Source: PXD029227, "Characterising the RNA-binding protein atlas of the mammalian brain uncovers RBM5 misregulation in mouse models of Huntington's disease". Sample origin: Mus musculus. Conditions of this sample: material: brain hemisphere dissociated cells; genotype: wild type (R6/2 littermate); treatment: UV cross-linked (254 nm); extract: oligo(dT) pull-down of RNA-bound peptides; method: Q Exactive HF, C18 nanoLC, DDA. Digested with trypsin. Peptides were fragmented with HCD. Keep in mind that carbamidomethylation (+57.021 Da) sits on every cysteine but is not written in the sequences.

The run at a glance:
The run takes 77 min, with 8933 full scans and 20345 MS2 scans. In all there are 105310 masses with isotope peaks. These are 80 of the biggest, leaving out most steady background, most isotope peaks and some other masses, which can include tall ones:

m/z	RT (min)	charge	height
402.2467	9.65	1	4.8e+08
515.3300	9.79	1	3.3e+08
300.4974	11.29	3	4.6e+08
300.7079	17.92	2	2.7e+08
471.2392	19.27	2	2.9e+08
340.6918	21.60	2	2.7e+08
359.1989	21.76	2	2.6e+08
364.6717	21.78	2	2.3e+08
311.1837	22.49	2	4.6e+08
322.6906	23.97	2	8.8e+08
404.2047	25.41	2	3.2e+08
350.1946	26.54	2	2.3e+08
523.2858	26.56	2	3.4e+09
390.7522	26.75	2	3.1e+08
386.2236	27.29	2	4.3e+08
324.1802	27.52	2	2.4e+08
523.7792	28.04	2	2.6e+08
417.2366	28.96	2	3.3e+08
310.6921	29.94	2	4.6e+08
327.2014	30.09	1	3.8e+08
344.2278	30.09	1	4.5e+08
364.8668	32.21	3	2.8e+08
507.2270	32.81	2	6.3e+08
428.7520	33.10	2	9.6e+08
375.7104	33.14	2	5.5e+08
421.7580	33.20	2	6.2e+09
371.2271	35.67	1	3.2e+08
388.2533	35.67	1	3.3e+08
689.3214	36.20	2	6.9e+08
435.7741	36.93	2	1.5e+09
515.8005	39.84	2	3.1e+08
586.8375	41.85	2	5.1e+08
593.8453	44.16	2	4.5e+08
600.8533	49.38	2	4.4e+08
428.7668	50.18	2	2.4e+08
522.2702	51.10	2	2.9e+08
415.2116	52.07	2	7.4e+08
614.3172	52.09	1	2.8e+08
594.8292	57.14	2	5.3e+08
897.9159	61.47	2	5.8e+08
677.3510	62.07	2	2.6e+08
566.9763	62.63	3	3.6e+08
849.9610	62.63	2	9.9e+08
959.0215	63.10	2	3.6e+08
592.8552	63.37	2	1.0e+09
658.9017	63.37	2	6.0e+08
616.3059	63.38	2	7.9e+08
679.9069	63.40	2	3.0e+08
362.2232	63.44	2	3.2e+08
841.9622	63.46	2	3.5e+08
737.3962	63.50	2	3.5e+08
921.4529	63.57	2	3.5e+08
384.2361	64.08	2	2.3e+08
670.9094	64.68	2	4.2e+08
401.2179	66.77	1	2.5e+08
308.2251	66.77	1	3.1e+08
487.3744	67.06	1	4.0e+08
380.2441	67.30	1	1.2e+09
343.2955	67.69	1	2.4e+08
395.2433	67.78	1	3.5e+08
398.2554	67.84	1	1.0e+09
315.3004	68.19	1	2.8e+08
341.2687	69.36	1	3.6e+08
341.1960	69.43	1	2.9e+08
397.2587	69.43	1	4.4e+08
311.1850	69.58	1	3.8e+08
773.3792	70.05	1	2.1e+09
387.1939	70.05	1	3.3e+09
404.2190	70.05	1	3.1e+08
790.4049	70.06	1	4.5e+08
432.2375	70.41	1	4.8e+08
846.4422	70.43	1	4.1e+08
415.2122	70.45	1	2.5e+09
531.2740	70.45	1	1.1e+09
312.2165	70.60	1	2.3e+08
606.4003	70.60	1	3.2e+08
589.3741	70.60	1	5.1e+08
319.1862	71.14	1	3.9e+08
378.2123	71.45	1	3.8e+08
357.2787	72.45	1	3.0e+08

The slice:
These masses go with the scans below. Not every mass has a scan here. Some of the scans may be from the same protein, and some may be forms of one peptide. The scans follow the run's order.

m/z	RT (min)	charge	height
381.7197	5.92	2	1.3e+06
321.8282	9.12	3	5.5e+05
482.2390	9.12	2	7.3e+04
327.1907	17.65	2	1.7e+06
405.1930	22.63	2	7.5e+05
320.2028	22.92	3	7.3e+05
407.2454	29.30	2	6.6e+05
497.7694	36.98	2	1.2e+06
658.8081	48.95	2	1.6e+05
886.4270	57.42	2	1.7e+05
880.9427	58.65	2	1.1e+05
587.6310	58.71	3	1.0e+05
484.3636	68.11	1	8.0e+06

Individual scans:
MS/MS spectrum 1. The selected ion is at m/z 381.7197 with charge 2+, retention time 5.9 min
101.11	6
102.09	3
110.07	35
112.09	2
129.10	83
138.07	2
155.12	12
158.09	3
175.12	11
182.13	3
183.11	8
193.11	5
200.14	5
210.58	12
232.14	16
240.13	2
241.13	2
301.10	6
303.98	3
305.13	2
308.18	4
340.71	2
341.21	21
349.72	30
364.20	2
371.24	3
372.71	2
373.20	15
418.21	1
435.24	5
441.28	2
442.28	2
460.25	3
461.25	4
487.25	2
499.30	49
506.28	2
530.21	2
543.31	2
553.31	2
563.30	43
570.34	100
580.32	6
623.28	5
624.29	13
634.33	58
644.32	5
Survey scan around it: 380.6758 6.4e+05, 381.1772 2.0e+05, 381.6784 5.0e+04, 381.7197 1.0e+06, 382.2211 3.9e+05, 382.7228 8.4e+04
Call: KAGALM[Oxidation]R, high, 99%
Protein: Shiftless antiviral inhibitor of ribosomal frameshifting protein homolog (Shfl, Q8CAK3)
What each peak is:
a1	101.11
imm(R-NH3)	112.09
y1-NH3	158.09
y1	175.12
b2-H2O	182.13
b2-NH3	183.11
b2	200.14
b3-NH3	240.13
y2-NH3	305.13
parent-CH4SO²⁺	349.72
y3-CH4SO	371.24
parent-H2O²⁺	372.71
parent-NH3²⁺	373.20
y3-NH3	418.21
y3	435.24
b5	441.28
y4-CH4SO	442.28
y5-CH4SO	499.30
y4	506.28
y5	563.30
y6-CH4SO	570.34
y6	634.33

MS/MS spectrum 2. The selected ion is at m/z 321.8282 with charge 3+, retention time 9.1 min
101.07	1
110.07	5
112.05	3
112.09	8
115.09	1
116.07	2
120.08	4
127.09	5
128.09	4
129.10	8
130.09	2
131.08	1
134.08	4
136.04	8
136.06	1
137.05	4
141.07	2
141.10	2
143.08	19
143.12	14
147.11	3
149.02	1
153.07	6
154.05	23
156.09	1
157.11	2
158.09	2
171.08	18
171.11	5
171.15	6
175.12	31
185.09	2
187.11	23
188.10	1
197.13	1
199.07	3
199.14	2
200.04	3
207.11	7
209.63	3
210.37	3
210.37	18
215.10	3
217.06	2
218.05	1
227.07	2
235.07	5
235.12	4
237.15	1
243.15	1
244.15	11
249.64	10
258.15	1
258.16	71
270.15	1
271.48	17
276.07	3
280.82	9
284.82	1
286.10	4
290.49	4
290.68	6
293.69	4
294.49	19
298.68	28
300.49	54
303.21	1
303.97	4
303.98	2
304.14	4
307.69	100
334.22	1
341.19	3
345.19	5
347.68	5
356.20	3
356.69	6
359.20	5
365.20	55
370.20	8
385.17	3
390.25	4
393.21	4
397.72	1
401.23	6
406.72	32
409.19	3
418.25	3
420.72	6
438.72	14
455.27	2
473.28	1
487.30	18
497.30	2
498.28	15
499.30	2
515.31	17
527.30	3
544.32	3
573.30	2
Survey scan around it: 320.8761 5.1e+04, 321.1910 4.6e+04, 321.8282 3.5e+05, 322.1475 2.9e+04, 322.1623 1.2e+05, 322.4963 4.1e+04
Call: SM[Oxidation]DVPSRR, high, 99%
Protein: U2 snRNP-associated SURP motif-containing protein (U2surp, Q6NV83)
What each peak is:
imm(R-NH3)	112.09
y1-H2O	157.11
y1-NH3	158.09
b2-CH4SO	171.08
y1	175.12
y3²⁺	209.63
b2-H2O	217.06
b2	235.07
y4-NH3²⁺	249.64
y4²⁺	258.16
b3-CH4SO	286.10
parent-CH4SO³⁺	300.49
y5²⁺	307.69
int. PSR	341.19
y6-H2O²⁺	356.20
y6-NH3²⁺	356.69
y6²⁺	365.20
b4-CH4SO	385.17
y3-NH3	401.23
y7-CH4SO²⁺	406.72
y3	418.25
y7²⁺	438.72
y4-H2O	497.30
y4-NH3	498.28
y4	515.31

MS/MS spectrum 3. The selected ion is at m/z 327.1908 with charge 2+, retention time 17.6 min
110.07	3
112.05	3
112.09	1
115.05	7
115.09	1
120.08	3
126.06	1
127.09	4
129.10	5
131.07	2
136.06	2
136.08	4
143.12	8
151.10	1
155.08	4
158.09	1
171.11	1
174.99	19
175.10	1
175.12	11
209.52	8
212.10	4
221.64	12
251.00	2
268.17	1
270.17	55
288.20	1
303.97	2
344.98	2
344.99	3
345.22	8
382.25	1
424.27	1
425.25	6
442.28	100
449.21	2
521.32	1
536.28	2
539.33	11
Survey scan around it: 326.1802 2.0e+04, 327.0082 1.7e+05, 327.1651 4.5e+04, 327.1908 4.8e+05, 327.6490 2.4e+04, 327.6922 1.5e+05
Call: GGPPGLR, fairly high, 95%
Protein: Immunoglobulin superfamily member 8 (Igsf8, Q8R366)
What each peak is:
imm(R-NH3)	112.09
b2	115.05
int. GP-CO	127.09
int. GL-CO	143.12
int. GP	155.08
y1-NH3	158.09
int. GL	171.11
y1	175.12
b3	212.10
y4²⁺	221.64
int. PGL	268.17
y5²⁺	270.17
y2	288.20
y3	345.22
y4-H2O	424.27
y4-NH3	425.25
y4	442.28
y5	539.33

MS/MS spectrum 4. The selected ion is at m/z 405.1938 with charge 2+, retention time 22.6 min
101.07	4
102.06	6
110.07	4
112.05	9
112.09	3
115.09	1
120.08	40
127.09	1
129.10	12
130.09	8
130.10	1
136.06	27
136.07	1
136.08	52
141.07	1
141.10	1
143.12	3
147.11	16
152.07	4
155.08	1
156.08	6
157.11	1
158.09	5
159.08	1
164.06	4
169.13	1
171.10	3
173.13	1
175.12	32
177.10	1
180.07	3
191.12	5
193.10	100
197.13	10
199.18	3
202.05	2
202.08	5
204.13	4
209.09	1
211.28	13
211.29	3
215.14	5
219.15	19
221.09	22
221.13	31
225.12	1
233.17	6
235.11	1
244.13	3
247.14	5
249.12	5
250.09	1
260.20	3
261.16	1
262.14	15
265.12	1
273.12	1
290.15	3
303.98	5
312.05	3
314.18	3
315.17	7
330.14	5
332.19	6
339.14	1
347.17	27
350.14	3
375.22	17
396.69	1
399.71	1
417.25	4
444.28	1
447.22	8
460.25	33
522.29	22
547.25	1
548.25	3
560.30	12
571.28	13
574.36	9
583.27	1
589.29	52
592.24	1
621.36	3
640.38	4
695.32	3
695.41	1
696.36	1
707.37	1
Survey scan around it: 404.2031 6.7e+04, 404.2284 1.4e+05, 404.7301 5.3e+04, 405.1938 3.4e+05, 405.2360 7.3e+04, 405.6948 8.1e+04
Call: GYEIGDR, high, 98%
Protein: Synaptic vesicle membrane protein VAT-1 homolog-like (Vat1l, Q80TB8)
What each peak is:
imm(E)	102.06
imm(R-NH3)	112.09
imm(Y)	136.08
y1-H2O	157.11
y1-NH3	158.09
y1	175.12
a2	193.10
b2	221.09
y2-NH3	273.12
y2	290.15
y3-NH3	330.14
y3	347.17
b3	350.14
y4	460.25
y5-H2O	571.28
y5	589.29

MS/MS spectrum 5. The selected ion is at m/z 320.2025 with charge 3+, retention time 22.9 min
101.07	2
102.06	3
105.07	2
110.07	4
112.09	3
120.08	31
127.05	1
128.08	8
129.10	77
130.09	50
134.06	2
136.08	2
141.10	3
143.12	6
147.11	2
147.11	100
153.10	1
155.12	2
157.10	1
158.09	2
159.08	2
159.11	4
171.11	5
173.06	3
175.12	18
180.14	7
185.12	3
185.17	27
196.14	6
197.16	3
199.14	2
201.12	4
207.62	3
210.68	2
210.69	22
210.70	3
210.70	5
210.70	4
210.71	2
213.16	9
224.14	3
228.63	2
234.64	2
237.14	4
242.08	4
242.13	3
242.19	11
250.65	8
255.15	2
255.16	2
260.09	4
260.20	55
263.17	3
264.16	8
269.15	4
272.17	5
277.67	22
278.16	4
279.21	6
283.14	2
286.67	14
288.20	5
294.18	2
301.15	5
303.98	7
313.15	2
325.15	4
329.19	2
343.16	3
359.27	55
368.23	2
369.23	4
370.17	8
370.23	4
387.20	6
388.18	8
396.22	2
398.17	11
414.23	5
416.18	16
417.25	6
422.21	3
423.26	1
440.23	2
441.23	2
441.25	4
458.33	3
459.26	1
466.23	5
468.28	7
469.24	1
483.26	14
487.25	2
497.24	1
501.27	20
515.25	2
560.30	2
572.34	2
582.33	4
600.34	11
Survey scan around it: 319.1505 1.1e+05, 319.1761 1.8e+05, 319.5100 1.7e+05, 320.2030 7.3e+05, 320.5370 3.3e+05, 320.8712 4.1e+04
Call: LKGDSVVLK, high, 98%
Protein: Immunoglobulin superfamily member 8 (Igsf8, Q8R366)
What each peak is:
y1-H2O	129.10
y1-NH3	130.09
b3-H2O²⁺	141.10
y1	147.11
int. GD	173.06
y3²⁺	180.14
int. VL-CO	185.17
int. VV	199.14
b4²⁺	207.62
int. VL	213.16
int. GDS-H2O	242.08
b5-H2O²⁺	242.13
b2	242.19
int. GDS	260.09
y2	260.20
int. KGD	301.15
y3	359.27
int. KGDS	388.18
b4-H2O	396.22
b4	414.23
y8²⁺	423.26
y4	458.33
b5-H2O	483.26
b5	501.27
a6	572.34
b6-H2O	582.33
b6	600.34

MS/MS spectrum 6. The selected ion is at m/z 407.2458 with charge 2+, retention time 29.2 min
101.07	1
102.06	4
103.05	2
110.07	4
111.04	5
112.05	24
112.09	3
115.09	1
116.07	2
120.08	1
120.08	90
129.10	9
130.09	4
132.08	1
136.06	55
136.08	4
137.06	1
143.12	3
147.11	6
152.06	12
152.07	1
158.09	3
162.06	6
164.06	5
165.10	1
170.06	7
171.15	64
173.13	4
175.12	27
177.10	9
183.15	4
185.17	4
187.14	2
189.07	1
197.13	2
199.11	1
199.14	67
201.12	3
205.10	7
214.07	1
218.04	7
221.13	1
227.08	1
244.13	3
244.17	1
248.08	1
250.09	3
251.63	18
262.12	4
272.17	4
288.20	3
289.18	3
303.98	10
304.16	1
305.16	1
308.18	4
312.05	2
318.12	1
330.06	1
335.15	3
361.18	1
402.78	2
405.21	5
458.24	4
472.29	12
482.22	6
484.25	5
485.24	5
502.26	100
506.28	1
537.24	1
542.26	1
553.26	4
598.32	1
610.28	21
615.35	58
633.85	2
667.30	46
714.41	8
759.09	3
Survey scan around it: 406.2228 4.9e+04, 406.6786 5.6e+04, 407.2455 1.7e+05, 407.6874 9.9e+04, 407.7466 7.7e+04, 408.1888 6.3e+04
Call: VVIPTER, high, 99%
Protein: U2 snRNP-associated SURP motif-containing protein (U2surp, Q6NV83)
What each peak is:
imm(E)	102.06
imm(R-NH3)	112.09
y1-NH3	158.09
a2	171.15
y1	175.12
int. PT	199.11
b2	199.14
y4²⁺	251.63
y2	304.16
y5²⁺	308.18
y3	405.21
y4-H2O	484.25
y4-NH3	485.24
y4	502.26
y5-NH3	598.32
y5	615.35
y6	714.41
Probably mixed in: FGGAFCR/2 at m/z 407.69, with b2 205.10, b3 262.12, y2 335.15, y3 482.22, y4 553.26, y5 610.28, y6 667.30

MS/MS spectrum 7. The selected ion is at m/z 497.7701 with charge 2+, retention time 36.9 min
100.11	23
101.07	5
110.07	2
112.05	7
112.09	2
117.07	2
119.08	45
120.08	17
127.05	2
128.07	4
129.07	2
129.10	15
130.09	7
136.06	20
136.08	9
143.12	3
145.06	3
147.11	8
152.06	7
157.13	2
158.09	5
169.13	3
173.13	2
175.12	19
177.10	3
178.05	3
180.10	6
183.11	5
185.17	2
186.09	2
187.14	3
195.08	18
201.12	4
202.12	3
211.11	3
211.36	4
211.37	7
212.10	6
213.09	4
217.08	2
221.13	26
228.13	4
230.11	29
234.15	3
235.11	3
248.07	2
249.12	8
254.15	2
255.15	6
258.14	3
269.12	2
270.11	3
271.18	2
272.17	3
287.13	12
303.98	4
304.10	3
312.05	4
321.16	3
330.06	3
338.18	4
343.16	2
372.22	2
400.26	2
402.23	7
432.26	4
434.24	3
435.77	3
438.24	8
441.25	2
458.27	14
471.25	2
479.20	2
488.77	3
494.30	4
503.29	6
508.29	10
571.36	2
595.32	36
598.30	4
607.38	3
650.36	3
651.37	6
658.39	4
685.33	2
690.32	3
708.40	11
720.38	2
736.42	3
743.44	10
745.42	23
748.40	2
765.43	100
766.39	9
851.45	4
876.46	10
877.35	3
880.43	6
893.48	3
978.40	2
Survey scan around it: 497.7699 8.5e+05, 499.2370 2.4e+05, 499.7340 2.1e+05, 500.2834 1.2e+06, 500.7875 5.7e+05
Call: TQGLSGLYR, high, 99%
Protein: Mitochondrial glutamate carrier 2 (Slc25a18, Q9DB41)
What each peak is:
imm(Q)	101.07
imm(R-NH3)	112.09
imm(Y)	136.08
y1-NH3	158.09
y1	175.12
a2	202.12
b2-H2O	212.10
b2-NH3	213.09
b2	230.11
int. GLS	258.14
b3-H2O	269.12
b3-NH3	270.11
b3	287.13
y2-NH3	321.16
y2	338.18
y3-NH3	434.24
y8-H2O²⁺	438.24
parent-H2O²⁺	488.77
y4	508.29
y5	595.32
y6	708.40
y7-NH3	748.40
y7	765.43
y8-NH3	876.46
y8	893.48
Probably mixed in: LNDFASAVR/2 at m/z 496.76, with b2 228.13, b3 343.16, y4 432.26, y5 503.29, y6 650.36

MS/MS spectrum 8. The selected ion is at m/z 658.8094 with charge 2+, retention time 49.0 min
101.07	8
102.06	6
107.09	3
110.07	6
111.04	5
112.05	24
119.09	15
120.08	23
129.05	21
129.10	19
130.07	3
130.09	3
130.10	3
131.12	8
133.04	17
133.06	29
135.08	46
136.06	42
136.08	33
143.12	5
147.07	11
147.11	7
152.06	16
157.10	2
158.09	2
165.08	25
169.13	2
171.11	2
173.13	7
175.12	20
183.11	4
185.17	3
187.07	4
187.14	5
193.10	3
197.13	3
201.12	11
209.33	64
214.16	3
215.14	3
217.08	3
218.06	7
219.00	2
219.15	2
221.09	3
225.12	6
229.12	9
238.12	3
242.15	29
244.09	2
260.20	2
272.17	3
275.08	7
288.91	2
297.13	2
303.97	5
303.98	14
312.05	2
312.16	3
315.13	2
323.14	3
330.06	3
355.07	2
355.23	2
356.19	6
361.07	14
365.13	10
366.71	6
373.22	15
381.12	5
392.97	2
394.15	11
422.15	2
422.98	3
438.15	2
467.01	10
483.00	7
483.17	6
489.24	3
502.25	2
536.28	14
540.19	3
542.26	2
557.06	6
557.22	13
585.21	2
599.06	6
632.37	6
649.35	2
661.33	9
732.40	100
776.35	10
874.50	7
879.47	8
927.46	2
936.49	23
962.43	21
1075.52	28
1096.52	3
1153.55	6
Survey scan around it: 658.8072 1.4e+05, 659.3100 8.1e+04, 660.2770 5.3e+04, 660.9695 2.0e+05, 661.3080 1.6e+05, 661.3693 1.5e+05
Call: YGCGFPVYPTR, high, 99%
Protein: Shiftless antiviral inhibitor of ribosomal frameshifting protein homolog (Shfl, Q8CAK3)
What each peak is:
imm(F)	120.08
imm(C(cam))	133.04
imm(Y)	136.08
y1-NH3	158.09
y1	175.12
a2	193.10
b2	221.09
int. GCG	275.08
y3-NH3	356.19
int. CGF	365.13
y6²⁺	366.71
y3	373.22
b3	381.12
int. GCGF	422.15
b4	438.15
y4	536.28
a5	557.22
b5	585.21
y6	732.40
y7	879.47
y8	936.49
y9	1096.52
y10	1153.55

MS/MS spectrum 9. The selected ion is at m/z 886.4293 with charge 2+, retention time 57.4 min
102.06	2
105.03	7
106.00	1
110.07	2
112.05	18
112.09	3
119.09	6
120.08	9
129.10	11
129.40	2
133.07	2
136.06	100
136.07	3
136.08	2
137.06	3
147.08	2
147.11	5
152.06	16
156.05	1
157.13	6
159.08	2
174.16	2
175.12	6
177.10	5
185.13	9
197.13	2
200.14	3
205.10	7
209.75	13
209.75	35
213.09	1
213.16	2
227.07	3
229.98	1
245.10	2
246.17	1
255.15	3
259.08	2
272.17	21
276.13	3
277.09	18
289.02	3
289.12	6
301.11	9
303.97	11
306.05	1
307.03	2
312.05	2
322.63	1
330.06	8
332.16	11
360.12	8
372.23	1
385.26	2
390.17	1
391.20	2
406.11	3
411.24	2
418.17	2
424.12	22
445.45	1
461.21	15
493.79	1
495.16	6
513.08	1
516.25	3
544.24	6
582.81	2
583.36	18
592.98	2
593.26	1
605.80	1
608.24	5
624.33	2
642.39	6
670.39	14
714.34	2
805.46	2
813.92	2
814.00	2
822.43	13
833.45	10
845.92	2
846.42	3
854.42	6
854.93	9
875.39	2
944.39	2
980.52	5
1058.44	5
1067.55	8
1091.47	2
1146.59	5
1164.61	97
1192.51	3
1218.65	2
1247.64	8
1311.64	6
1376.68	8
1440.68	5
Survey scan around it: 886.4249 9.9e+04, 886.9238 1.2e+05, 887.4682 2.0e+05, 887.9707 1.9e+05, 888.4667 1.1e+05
Call: AIM[Oxidation]EM[Oxidation]PSFYSPTLPR, high, 99%
Protein: Double-stranded RNA-specific adenosine deaminase (Adar, Q99MU3)
What each peak is:
imm(E)	102.06
imm(R-NH3)	112.09
imm(F)	120.08
imm(Y)	136.08
a2	157.13
y1	175.12
b2	185.13
y2-NH3	255.15
y2	272.17
b3	332.16
y3	385.26
int. IM[Oxidation]E	390.17
int. M[Oxidation]EM[Oxidation]-H2O	406.11
int. M[Oxidation]EM[Oxidation]	424.12
b4	461.21
b5-CH4SO	544.24
y10²⁺	582.81
y5	583.36
b5	608.24
y6	670.39
y7	833.45
parent-CH4SO²⁺	854.42
parent-CH4SO²⁺ M+1	854.93
b8-CH4SO	875.39
y8	980.52
y9	1067.55
y10-H2O	1146.59
y10	1164.61
y11-CH4SO	1247.64
y11	1311.64
y12-CH4SO	1376.68
y12	1440.68

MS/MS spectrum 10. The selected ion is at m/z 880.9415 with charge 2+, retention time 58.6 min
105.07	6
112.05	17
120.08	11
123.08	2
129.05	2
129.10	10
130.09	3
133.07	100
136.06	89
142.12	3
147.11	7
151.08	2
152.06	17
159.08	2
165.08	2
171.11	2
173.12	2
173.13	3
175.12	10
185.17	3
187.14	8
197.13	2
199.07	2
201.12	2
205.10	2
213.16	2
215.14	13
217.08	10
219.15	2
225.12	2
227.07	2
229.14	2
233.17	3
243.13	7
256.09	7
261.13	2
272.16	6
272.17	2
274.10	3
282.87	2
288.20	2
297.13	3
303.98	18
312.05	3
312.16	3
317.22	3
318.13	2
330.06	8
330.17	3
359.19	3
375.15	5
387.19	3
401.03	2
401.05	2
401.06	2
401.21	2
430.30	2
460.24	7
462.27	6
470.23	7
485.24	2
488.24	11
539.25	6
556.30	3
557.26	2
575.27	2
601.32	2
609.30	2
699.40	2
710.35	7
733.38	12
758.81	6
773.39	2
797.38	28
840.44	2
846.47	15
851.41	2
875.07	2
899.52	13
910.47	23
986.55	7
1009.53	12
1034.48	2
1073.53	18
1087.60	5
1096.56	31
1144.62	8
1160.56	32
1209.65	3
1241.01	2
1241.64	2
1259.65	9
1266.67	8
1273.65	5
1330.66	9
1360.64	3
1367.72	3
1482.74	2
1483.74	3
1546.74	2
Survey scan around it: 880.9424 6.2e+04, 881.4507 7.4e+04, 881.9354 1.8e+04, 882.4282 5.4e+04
Call: ITDTGLSYLSTM[Oxidation]SSLR, high, 99%
Protein: F-box/LRR-repeat protein 16 (Fbxl16, A2RT62)
What each peak is:
y1	175.12
a2	187.14
b2-H2O	197.13
b2	215.14
int. DTG-H2O	256.09
int. TGL	272.16
int. DTG	274.10
y2	288.20
b3-H2O	312.16
int. TDT	318.13
b3	330.17
int. TGLS	359.19
int. TDTG	375.15
int. DTGL	387.19
a5	460.24
y4	462.27
b5-H2O	470.23
b5	488.24
b6	601.32
y5	609.30
y6	710.35
y7-CH4SO	733.38
y7	797.38
y8-CH4SO	846.47
b8	851.41
y8	910.47
y9-CH4SO	1009.53
y9	1073.53
y10-CH4SO	1096.56
y10	1160.56
y11-CH4SO	1209.65
y12-CH4SO	1266.67
y11	1273.65
y12	1330.66
y13-CH4SO	1367.72
y14-CH4SO	1482.74
y14-CH4SO M+1	1483.74
y14	1546.74

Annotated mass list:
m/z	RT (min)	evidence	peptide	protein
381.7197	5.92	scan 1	KAGALM[Oxidation]R	Shfl
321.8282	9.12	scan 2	SM[Oxidation]DVPSRR	U2surp
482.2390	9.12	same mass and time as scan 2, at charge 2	SM[Oxidation]DVPSRR	U2surp
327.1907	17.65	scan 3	GGPPGLR	Igsf8
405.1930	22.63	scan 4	GYEIGDR	Vat1l
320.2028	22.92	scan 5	LKGDSVVLK	Igsf8
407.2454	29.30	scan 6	VVIPTER	U2surp
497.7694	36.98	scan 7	TQGLSGLYR	Slc25a18
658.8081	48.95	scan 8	YGCGFPVYPTR	Shfl
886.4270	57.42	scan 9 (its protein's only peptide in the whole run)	AIM[Oxidation]EM[Oxidation]PSFYSPTLPR	Adar (rests on one peptide)
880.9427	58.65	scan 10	ITDTGLSYLSTM[Oxidation]SSLR	Fbxl16
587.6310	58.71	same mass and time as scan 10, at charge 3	ITDTGLSYLSTM[Oxidation]SSLR	Fbxl16
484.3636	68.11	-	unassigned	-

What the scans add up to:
- Scans 1 and 8: 2 peptides of Shiftless antiviral inhibitor of ribosomal frameshifting protein homolog (Shfl, Q8CAK3). These scans cover residues 27-33 and 175-185 of its 290 residues.
- Scans 2 and 6: 2 peptides of U2 snRNP-associated SURP motif-containing protein (U2surp, Q6NV83). These scans cover residues 244-251 and 419-425 of its 1029 residues.
- Scans 3 and 5: 2 peptides of Immunoglobulin superfamily member 8 (Igsf8, Q8R366). These scans cover residues 103-111 and 466-472 of its 611 residues.